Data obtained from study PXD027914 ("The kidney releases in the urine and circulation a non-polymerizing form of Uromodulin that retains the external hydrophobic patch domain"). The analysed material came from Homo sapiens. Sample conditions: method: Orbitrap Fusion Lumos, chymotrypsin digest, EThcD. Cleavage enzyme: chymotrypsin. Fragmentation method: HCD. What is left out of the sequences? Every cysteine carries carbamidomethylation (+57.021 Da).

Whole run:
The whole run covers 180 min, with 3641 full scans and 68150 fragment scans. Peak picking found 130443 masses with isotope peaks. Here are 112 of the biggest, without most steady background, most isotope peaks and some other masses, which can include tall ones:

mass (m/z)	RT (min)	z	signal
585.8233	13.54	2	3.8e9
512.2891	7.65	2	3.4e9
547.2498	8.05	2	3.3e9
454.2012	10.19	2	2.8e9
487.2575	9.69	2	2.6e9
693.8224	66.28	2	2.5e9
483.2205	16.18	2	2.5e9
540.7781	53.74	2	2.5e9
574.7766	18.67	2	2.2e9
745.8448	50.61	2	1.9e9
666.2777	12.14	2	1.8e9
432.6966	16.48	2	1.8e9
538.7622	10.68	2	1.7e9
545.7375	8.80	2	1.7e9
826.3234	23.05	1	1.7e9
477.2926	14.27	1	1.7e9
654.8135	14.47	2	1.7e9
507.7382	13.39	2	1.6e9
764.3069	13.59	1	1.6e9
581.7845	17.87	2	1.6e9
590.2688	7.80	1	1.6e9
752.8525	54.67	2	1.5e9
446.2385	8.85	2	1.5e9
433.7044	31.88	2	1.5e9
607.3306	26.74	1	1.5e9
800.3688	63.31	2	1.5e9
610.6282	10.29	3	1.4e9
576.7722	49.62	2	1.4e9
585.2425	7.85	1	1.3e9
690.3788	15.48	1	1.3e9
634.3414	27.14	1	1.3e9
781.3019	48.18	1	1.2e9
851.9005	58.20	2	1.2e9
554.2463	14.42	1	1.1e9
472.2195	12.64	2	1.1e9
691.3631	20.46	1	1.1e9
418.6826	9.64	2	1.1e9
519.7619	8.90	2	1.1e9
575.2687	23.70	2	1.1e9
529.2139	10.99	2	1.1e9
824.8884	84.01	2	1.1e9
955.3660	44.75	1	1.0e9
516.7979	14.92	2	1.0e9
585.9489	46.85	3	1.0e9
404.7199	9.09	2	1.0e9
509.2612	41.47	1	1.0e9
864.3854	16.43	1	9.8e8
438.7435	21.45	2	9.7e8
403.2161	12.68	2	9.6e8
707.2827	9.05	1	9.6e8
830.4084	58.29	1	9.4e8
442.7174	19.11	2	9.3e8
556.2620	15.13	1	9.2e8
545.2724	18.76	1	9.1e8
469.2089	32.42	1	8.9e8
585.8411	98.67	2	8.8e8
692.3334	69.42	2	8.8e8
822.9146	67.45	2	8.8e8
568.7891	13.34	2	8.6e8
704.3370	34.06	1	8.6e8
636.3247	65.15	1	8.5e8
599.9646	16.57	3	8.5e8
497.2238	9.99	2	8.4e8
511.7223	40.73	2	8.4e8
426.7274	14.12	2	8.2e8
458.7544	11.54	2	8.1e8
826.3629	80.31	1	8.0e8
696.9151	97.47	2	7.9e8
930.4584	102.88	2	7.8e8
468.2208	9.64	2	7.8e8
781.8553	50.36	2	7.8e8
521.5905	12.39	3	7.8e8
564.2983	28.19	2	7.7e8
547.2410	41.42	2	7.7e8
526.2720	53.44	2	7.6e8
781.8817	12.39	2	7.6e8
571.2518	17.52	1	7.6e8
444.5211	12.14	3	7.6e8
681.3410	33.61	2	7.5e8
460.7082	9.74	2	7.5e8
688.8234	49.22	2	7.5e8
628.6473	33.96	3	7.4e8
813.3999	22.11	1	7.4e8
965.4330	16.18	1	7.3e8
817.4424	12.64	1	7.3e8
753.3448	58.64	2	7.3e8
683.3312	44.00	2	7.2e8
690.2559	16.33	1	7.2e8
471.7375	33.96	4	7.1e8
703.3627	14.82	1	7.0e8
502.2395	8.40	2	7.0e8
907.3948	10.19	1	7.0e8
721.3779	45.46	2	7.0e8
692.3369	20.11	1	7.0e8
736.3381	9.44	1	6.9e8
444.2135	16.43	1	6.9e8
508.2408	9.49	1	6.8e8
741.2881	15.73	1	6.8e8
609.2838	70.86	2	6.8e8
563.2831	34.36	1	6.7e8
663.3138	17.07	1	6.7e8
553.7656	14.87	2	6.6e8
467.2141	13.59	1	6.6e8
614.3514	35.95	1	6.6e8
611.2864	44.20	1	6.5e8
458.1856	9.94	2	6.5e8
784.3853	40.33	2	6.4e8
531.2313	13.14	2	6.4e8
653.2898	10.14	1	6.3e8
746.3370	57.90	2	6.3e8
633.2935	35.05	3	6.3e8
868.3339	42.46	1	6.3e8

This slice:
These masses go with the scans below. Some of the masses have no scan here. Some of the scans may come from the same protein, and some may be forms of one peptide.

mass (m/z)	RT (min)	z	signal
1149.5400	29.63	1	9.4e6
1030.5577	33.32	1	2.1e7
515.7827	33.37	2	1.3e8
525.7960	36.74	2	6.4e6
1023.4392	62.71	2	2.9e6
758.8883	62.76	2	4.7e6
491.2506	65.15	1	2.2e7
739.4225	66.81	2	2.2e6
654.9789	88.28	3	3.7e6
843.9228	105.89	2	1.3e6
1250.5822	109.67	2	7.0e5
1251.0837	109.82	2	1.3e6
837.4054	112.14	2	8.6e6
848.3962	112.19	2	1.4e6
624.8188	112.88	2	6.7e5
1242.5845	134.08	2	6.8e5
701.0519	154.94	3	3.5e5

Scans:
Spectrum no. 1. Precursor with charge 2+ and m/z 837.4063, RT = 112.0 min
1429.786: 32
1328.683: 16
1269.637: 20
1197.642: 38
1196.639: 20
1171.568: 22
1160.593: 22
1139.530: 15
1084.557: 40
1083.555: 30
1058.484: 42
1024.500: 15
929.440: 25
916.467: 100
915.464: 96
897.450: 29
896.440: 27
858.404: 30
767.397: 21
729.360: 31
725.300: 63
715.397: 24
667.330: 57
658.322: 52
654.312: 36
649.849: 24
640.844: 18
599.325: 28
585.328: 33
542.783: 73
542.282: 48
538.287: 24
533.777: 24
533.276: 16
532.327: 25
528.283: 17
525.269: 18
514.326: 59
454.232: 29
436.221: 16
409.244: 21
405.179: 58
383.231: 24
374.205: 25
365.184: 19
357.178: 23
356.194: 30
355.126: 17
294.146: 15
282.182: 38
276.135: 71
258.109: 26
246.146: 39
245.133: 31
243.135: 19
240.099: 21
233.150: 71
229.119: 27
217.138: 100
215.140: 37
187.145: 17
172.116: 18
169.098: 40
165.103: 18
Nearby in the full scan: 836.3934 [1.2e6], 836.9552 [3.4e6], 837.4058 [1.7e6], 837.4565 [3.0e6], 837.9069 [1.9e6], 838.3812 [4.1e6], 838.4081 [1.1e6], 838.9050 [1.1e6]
Peptide call: FQEPGVAEAELEQNL [almost certain, 99%]
From: Bifunctional epoxide hydrolase 2 (EPHX2, P34913)
Labelled peaks: 229.119 y2-NH3, 246.146 y2, 276.135 b2, 356.194 y3-H2O, 357.178 y3-NH3, 374.205 y3, 405.179 b3, 454.232 internal PGVAE, 525.269 internal PGVAEA, 658.322 b6, 729.360 b7, 858.404 b8, 929.440 b9, 1058.484 b10, 1171.568 b11, 1269.637 y12

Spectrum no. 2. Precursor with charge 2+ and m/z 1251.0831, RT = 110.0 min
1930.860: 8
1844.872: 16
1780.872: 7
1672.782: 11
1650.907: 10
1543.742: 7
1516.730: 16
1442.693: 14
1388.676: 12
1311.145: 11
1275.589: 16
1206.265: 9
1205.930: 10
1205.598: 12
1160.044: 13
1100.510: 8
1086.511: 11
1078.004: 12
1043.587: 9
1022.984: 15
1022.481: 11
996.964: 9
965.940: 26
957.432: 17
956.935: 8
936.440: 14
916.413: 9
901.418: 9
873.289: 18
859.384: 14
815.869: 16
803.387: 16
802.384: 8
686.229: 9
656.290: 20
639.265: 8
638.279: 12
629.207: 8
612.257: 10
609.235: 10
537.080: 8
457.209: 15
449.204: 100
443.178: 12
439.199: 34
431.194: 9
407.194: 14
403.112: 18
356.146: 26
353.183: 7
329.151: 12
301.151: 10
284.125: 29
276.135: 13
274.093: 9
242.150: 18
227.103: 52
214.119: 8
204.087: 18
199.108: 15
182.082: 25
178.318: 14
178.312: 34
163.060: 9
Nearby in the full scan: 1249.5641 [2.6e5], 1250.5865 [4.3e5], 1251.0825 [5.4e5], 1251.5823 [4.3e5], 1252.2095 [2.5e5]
Peptide call: VNSPEEPSLSRM(+15.99)VTEEEIQFY picked at isotope +1 [highly likely, 95%]
From: Bifunctional epoxide hydrolase 2 (EPHX2, P34913)
Labelled peaks: 182.082 y1, 214.119 b2, 284.125 b3-NH3, 301.151 b3, 329.151 y2, 356.146 internal PEE, 439.199 y3-H2O, 443.178 internal SPEE, 457.209 y3, 638.279 b6-H2O, 639.265 b6-NH3, 656.290 b6, 901.418 b16++, 936.440 b9-NH3, 956.935 b17-H2O++, 957.432 b17-H2O++ 13C, 965.940 b17++, 1022.481 b18++, 1022.984 b18++ 13C, 1078.004 b19-NH3++, 1086.511 b19++, 1100.510 y18++, 1160.044 b20++, 1442.693 b13, 1543.742 b14, 1672.782 b15, 1780.872 y15-CH4SO, 1844.872 y15, 1930.860 b17

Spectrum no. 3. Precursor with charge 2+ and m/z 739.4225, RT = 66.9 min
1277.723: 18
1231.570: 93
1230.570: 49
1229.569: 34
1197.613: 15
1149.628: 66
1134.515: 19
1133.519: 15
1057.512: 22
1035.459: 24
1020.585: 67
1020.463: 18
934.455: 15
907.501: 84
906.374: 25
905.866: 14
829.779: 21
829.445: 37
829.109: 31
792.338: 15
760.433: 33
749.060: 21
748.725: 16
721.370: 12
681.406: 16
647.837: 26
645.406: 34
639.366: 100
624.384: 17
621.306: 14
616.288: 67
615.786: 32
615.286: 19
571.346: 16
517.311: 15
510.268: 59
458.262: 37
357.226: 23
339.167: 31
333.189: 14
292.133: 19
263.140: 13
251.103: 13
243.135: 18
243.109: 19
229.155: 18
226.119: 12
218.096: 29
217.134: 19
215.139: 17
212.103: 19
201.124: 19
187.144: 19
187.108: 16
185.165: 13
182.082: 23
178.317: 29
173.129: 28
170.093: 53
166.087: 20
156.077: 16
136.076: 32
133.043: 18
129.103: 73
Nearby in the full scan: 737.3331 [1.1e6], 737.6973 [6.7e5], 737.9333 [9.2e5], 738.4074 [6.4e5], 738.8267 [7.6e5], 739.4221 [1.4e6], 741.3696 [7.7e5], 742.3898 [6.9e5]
Peptide call: SIKEIFDKAISAR [almost certain, 99%]
From: Bifunctional epoxide hydrolase 2 (EPHX2, P34913)
Labelled peaks: 173.129 a2, 201.124 b2, 333.189 y3, 458.262 b4, 517.311 y5, 571.346 b5, 639.366 y11++, 645.406 y6, 760.433 y7, 907.501 y8, 1020.585 y9, 1149.628 y10, 1277.723 y11

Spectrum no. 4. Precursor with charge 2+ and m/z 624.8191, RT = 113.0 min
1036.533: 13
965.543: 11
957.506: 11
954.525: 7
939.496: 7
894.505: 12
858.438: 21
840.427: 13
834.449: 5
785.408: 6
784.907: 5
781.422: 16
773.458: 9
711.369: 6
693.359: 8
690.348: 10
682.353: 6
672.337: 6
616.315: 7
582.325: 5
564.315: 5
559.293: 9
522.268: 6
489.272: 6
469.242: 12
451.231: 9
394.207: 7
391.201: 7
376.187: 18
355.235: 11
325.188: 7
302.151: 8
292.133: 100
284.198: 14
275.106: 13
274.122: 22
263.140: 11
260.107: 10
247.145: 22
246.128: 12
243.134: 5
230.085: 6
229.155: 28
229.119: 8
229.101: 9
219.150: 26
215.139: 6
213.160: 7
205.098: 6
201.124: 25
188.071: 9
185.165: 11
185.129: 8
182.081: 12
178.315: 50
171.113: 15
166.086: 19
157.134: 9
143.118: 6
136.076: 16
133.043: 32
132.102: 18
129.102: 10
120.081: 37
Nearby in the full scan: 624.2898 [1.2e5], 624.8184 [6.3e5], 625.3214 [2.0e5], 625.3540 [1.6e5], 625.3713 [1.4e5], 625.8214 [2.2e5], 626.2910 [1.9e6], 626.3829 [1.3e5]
Peptide call: FVELGSGPAVCL [almost certain, 99%]
From: Bifunctional epoxide hydrolase 2 (EPHX2, P34913)
Labelled peaks: 120.081 immonium F, 132.102 y1, 133.043 immonium C(cam), 219.150 a2, 247.145 b2, 274.122 y2-H2O, 292.133 y2, 325.188 internal GPAV, 376.187 b3, 391.201 y3, 489.272 b4, 559.293 y5, 616.315 y6, 672.337 b7-H2O, 690.348 b7, 840.427 b9-H2O, 858.438 b9, 939.496 b10-H2O, 957.506 b10

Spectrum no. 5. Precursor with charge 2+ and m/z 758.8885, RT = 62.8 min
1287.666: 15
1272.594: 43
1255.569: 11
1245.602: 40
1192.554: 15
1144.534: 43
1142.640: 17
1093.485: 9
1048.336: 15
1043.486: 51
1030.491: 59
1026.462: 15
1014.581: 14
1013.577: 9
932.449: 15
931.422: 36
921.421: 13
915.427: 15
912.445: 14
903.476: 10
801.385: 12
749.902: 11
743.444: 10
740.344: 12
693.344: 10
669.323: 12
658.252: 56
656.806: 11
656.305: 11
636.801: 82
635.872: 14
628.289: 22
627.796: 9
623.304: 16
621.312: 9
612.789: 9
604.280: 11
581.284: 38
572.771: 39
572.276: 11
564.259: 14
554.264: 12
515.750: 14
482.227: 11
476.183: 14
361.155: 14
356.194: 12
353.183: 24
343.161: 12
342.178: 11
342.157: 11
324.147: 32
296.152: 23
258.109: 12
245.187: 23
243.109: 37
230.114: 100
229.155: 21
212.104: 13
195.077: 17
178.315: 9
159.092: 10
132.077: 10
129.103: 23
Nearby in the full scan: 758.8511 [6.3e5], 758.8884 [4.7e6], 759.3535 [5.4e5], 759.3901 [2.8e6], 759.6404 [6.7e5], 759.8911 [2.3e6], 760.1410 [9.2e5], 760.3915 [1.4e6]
Peptide call: TQMDKPTEVNQIL [almost certain, 99%]
From: Bifunctional epoxide hydrolase 2 (EPHX2, P34913)
Labelled peaks: 212.104 b2-H2O, 230.114 b2, 243.109 internal NQ, 245.187 y2, 342.178 internal VNQ, 343.161 internal EVN, 356.194 internal NQI, 361.155 b3, 476.183 b4, 515.750 b9++, 564.259 b10-NH3++, 572.771 b10++, 604.280 b5, 627.796 b11-H2O++, 628.289 b11-NH3++, 636.801 b11++, 669.323 internal PTEVNQ, 693.344 b12++, 931.422 b8, 1030.491 b9, 1144.534 b10, 1255.569 b11-NH3, 1272.594 b11, 1287.666 y11

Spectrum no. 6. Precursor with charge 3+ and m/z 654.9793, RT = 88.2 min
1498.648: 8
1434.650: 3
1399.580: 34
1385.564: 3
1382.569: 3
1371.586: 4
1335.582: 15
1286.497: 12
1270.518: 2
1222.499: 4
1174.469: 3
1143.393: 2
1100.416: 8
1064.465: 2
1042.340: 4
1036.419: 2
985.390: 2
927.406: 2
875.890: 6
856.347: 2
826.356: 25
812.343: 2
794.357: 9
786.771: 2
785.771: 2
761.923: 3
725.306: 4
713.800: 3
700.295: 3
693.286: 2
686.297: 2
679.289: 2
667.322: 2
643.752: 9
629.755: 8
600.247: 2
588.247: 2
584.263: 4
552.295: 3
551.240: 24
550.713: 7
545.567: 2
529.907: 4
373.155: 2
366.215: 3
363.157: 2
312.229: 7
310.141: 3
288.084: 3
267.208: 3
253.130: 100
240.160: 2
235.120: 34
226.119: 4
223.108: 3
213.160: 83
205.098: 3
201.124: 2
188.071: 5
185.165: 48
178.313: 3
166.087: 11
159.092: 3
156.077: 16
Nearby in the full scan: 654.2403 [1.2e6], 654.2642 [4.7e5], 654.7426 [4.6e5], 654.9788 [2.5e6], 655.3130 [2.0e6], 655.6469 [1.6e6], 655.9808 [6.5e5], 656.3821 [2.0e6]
Peptide call: VLVPQM(+15.99)SQHMEDWIPH [almost certain, 98%]
From: Bifunctional epoxide hydrolase 2 (EPHX2, P34913)
Labelled peaks: 156.077 y1, 159.092 immonium W, 185.165 a2, 213.160 b2, 226.119 internal PQ, 235.120 y2-H2O, 253.130 y2, 312.229 b3, 366.215 y3, 373.155 internal PQM(+15.99), 551.240 y13+++, 552.295 y4, 584.263 y14+++, 588.247 y9-NH3++, 667.322 y5, 713.800 y11++, 725.306 internal PQM(+15.99)SQH, 794.357 y13-CH4SO++, 826.356 y13++, 875.890 y14++, 927.406 y7, 1064.465 y8

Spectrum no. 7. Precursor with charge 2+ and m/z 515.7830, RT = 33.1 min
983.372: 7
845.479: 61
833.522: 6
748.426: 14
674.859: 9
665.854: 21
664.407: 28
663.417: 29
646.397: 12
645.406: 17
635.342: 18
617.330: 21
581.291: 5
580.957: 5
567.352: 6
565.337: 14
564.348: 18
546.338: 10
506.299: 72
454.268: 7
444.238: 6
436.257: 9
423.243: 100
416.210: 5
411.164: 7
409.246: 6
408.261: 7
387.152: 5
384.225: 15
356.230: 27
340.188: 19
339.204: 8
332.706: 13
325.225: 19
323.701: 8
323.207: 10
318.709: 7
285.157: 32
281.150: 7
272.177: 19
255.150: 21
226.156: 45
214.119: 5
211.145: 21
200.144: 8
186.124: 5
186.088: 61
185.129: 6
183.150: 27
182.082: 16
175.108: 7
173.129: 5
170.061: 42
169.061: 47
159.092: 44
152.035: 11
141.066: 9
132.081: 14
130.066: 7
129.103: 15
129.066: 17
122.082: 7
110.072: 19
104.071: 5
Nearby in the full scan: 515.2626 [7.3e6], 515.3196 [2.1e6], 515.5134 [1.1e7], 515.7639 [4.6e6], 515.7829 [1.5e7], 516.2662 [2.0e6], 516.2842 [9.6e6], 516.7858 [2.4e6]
Peptide call: GQPLEPKVY [almost certain, 99%]
Labelled peaks: 169.061 b2-NH3, 182.082 y1, 186.088 b2, 281.150 y2, 325.225 internal PKV, 339.204 internal QPL, 340.188 internal PLE, 409.246 y3, 423.243 y7++, 454.268 internal EPKV, 506.299 y4, 565.337 internal PLEPK, 617.330 y5-H2O, 635.342 y5, 664.407 internal PLEPKV, 748.426 y6, 845.479 y7

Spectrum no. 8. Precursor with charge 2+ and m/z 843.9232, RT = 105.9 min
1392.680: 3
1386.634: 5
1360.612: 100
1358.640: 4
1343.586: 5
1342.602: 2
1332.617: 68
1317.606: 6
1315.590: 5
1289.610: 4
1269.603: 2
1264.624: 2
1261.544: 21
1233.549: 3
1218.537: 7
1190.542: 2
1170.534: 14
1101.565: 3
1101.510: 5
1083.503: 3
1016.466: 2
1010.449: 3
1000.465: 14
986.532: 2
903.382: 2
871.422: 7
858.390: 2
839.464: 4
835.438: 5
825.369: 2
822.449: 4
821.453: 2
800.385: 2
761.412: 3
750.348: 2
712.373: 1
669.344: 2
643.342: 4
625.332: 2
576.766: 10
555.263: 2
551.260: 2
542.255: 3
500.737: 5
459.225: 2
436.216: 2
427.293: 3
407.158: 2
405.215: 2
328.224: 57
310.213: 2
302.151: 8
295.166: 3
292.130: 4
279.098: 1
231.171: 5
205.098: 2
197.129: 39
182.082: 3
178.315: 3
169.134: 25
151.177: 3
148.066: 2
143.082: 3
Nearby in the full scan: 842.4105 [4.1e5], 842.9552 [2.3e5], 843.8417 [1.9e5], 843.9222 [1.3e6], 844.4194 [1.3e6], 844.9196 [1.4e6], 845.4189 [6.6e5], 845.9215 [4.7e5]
Peptide call: ESIKANPVFDYQLY [highly likely, 90%]
From: Bifunctional epoxide hydrolase 2 (EPHX2, P34913)
Labelled peaks: 182.082 y1, 295.166 y2, 405.215 y3-H2O, 625.332 b6-H2O, 643.342 b6, 821.453 b8-H2O, 839.464 b8, 986.532 b9, 1101.565 b10, 1264.624 b11, 1392.680 b12

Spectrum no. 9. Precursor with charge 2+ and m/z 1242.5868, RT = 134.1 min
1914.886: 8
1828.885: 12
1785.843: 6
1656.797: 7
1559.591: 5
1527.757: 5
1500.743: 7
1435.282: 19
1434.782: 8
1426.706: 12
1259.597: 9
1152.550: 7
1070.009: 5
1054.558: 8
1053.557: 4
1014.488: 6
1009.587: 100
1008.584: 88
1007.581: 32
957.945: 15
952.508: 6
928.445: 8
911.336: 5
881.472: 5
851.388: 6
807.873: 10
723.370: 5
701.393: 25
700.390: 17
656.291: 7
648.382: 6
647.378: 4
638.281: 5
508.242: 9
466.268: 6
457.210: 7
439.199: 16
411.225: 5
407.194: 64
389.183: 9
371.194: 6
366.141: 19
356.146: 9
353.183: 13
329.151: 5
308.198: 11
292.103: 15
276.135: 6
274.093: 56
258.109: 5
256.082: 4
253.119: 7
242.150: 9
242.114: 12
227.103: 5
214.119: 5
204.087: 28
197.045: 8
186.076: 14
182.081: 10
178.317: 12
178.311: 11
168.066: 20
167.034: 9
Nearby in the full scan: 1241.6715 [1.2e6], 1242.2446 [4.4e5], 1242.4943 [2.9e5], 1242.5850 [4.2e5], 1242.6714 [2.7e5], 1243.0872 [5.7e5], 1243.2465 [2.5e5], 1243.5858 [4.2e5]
Peptide call: VNSPEEPSLSRMVTEEEIQFY [highly likely, 90%]
From: Bifunctional epoxide hydrolase 2 (EPHX2, P34913)
Labelled peaks: 182.081 y1, 214.119 b2, 329.151 y2, 439.199 y3-H2O, 457.210 y3, 638.281 b6-H2O, 656.291 b6, 957.945 b17++, 1014.488 b18++, 1070.009 b19-NH3++, 1426.706 b13, 1527.757 b14, 1656.797 b15, 1785.843 b16, 1828.885 y15, 1914.886 b17

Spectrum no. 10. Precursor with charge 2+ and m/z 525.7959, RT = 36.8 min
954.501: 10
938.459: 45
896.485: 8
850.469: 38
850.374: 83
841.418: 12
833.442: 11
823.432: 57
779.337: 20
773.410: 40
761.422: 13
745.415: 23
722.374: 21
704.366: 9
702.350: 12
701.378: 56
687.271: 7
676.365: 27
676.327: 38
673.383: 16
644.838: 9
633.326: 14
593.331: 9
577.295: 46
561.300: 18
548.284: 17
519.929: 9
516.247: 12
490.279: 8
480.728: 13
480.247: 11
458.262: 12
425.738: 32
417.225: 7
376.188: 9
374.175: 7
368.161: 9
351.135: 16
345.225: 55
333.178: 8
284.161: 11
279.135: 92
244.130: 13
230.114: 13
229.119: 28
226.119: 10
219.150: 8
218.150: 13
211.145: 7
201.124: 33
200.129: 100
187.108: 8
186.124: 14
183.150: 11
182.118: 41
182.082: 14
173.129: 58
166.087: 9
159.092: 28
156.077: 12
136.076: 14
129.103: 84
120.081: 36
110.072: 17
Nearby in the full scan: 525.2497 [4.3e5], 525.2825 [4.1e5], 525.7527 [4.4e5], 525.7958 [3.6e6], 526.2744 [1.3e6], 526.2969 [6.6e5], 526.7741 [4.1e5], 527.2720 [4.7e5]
Compared with scan 3, this peptide measures about 427.25 Da lighter. Shared peaks include that scan's b2 and b4. Shifted by that mass: scan 3's y6 to 218.150 (y2 here), y7 to 333.178 (y3 here), y8 to 480.247 (y4 here), y9 to 593.331 (y5 here), y10 to 722.374 (y6 here).
Peptide call: SIKEIFDKA [almost certain, 99%]
From: Bifunctional epoxide hydrolase 2 (EPHX2, P34913)
Labelled peaks: 120.081 immonium F, 173.129 a2, 201.124 b2, 218.150 y2, 333.178 y3, 376.188 internal IFD, 417.225 b7++, 425.738 y7++, 458.262 b4, 480.247 y4, 593.331 y5, 704.366 y6-H2O, 722.374 y6, 833.442 b7, 850.469 y7

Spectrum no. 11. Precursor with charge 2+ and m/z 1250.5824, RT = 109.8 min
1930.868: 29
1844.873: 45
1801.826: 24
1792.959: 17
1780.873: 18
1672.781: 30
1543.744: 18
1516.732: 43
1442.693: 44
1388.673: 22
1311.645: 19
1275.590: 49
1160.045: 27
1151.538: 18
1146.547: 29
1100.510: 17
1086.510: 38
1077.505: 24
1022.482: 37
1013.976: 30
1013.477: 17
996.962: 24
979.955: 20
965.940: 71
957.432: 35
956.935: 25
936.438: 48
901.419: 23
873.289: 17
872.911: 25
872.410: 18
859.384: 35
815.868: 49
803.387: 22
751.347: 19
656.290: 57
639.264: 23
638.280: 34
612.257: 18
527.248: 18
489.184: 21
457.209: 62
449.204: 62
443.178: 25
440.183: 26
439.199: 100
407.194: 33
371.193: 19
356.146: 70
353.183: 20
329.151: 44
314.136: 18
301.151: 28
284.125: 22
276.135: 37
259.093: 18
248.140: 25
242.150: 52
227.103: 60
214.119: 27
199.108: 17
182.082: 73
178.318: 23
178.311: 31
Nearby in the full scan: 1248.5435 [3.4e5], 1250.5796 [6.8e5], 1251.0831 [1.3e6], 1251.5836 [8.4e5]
Against scan 9, the neutral mass is about 15.99 Da heavier. Shared peaks include that scan's b2, b6, y1, y2 and y3. Shifted by that mass: scan 9's b13 to 1442.693, b14 to 1543.744, b15 to 1672.781, b16 to 1801.826, b17 to 1930.868.
Peptide call: VNSPEEPSLSRM(+15.99)VTEEEIQFY [almost certain, 99%]
From: Bifunctional epoxide hydrolase 2 (EPHX2, P34913)
Labelled peaks: 182.082 y1, 199.108 internal PE-CO, 214.119 b2, 227.103 internal PE, 242.150 internal IQ, 248.140 internal QF-CO, 259.093 internal EE, 276.135 internal QF, 284.125 b3-NH3, 301.151 b3, 314.136 internal SPE, 329.151 y2, 353.183 internal EIQ-H2O, 356.146 internal PEE, 371.193 internal EIQ, 439.199 y3-H2O, 440.183 y3-NH3, 443.178 internal SPEE, 457.209 y3, 489.184 internal TEEE, 527.248 b5, 638.280 b6-H2O, 639.264 b6-NH3, 656.290 b6, 901.419 b16++, 936.438 b9-NH3, 956.935 b17-H2O++, 957.432 b17-H2O++ 13C, 965.940 b17++, 1013.477 b18-H2O++, 1013.976 b18-NH3++, 1022.482 b18++, 1077.505 b19-H2O++, 1086.510 b19++, 1100.510 y18++, 1151.538 b20-NH3++, 1160.045 b20++, 1442.693 b13, 1543.744 b14, 1672.781 b15, 1780.873 y15-CH4SO, 1801.826 b16, 1844.873 y15, 1930.868 b17

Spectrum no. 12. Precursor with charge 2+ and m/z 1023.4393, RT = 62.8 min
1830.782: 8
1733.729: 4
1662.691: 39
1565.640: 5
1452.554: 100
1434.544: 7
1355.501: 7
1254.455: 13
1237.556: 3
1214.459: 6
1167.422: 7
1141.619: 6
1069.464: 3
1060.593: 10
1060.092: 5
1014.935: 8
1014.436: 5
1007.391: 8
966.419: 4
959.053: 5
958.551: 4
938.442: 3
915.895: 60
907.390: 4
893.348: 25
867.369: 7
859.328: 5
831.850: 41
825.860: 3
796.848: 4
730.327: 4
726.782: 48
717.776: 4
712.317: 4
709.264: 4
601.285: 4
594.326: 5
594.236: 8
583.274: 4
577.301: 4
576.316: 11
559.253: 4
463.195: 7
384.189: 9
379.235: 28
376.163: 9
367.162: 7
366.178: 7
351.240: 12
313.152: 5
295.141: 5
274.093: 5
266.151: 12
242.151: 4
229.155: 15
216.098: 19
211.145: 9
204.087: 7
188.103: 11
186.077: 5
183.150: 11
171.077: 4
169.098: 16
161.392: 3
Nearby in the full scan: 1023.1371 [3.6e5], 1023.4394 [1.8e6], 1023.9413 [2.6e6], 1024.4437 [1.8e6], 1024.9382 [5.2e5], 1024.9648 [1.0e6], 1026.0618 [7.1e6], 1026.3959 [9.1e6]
Peptide call: NTPAPLPTSCNPSDMSHGY [almost certain, 99%]
From: Bifunctional epoxide hydrolase 2 (EPHX2, P34913)
Labelled peaks: 169.098 internal PA, 183.150 internal PL-CO, 188.103 a2, 211.145 internal PL, 216.098 b2, 266.151 internal PAP, 295.141 b3-H2O, 313.152 b3, 366.178 b4-H2O, 367.162 b4-NH3, 376.163 y3, 379.235 internal PAPL, 384.189 b4, 463.195 y4, 576.316 b6-H2O, 577.301 b6-NH3, 594.236 y5, 594.326 b6, 709.264 y6, 717.776 y13-H2O++, 726.782 y13++, 831.850 y15++, 867.369 y16++, 893.348 y8, 907.390 y17-NH3++, 915.895 y17++, 966.419 y18++, 1007.391 y9, 1014.436 precursor-H2O++, 1014.935 precursor-NH3++, 1167.422 y10, 1254.455 y11, 1355.501 y12, 1434.544 y13-H2O, 1452.554 y13, 1565.640 y14, 1662.691 y15, 1733.729 y16, 1830.782 y17

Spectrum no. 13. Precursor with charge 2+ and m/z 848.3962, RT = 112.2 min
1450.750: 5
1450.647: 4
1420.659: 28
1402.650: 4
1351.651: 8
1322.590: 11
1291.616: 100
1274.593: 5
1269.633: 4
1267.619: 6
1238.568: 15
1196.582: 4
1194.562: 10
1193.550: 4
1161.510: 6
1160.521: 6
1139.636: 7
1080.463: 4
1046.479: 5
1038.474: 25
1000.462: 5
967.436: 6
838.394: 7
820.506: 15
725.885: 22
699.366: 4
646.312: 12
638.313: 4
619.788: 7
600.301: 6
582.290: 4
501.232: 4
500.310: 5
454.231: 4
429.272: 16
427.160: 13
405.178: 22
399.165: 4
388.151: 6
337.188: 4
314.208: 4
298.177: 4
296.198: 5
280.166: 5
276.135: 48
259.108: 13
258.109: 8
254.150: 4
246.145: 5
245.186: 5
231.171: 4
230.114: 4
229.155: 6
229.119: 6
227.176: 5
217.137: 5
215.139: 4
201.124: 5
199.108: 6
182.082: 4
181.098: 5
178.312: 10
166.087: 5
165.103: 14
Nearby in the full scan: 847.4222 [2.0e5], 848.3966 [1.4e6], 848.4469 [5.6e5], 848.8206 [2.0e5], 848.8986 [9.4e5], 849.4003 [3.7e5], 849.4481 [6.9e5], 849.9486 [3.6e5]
Compared with scan 1, this peptide measures about 21.98 Da heavier. Shared peaks include scan 1's b2, b3 and y2. Moved by the same mass: that scan's y12 to 1291.616.
Peptide call: FQEPGVAEAELEQNL, carrying a sodium ion in place of a proton (+21.982 Da) at an undetermined site [highly likely, 90%]
From: Bifunctional epoxide hydrolase 2 (EPHX2, P34913)
Labelled peaks: 229.119 y2-NH3, 230.114 internal QE-CO, 246.145 y2, 254.150 internal PGV, 258.109 internal QE, 259.108 b2-NH3, 276.135 b2, 388.151 b3-NH3, 405.178 b3, 454.231 internal PGVAE, 638.313 y5, 838.394 y7, 967.436 y8, 1038.474 y9, 1194.562 y11, 1274.593 y12-NH3, 1291.616 y12, 1322.590 b12, 1402.650 y13-H2O, 1420.659 y13, 1450.647 b13

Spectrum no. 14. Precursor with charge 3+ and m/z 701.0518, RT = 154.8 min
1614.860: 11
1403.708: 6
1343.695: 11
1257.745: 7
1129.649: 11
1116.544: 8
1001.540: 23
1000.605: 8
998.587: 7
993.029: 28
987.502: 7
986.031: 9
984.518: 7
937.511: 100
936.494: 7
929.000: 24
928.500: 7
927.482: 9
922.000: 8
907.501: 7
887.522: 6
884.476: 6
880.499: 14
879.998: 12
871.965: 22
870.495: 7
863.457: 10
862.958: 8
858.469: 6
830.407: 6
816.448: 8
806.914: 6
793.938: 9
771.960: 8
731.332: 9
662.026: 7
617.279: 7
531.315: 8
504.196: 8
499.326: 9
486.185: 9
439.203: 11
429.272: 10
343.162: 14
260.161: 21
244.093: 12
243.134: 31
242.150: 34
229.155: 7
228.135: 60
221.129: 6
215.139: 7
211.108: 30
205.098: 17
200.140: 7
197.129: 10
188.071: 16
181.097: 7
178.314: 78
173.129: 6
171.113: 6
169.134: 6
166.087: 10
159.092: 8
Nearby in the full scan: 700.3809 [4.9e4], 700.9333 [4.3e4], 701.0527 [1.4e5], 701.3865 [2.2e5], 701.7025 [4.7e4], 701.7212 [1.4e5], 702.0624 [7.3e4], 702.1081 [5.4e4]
Peptide call: VQDTDTALKELEKVTGIQL [almost certain, 99%]
From: Bifunctional epoxide hydrolase 2 (EPHX2, P34913)
Labelled peaks: 171.113 internal GI, 200.140 a2, 211.108 b2-NH3, 228.135 b2, 242.150 y2-H2O, 243.134 y2-NH3, 244.093 internal QD, 260.161 y2, 343.162 b3, 531.315 y5, 771.960 y14++, 870.495 y8-NH3, 879.998 y16++, 880.499 y16++ 13C, 887.522 y8, 928.500 y17-H2O++, 929.000 y17-NH3++, 937.511 y17++, 993.029 y18-NH3++, 1000.605 y9, 1001.540 y18++, 1129.649 y10, 1257.745 y11

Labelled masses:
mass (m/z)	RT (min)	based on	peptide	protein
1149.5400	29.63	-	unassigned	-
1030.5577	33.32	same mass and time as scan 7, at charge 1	GQPLEPKVY	-
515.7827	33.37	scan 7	GQPLEPKVY	-
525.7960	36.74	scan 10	SIKEIFDKA	EPHX2
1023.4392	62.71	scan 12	NTPAPLPTSCNPSDMSHGY	EPHX2
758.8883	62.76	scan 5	TQMDKPTEVNQIL	EPHX2
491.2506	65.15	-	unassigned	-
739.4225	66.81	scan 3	SIKEIFDKAISAR	EPHX2
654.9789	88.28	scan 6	VLVPQM(+15.99)SQHMEDWIPH	EPHX2
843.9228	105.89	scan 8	ESIKANPVFDYQLY	EPHX2
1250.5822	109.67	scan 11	VNSPEEPSLSRM(+15.99)VTEEEIQFY	EPHX2
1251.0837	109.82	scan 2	VNSPEEPSLSRM(+15.99)VTEEEIQFY picked at isotope +1	EPHX2
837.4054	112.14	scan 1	FQEPGVAEAELEQNL	EPHX2
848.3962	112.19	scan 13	FQEPGVAEAELEQNL, carrying a sodium ion in place of a proton (+21.982 Da) at an undetermined site	EPHX2
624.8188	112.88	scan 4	FVELGSGPAVCL	EPHX2
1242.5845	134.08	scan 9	VNSPEEPSLSRMVTEEEIQFY	EPHX2
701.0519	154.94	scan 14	VQDTDTALKELEKVTGIQL	EPHX2

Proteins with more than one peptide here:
- Scans 1, 2, 3, 4, 5, 6, 8, 9, 10, 11, 12, 13 and 14: 10 peptides of Bifunctional epoxide hydrolase 2 (EPHX2, P34913). These scans cover residues 87-99, 203-221, 223-241, 252-263, 373-401, 430-450, 498-513 and 526-538 of its 555 residues.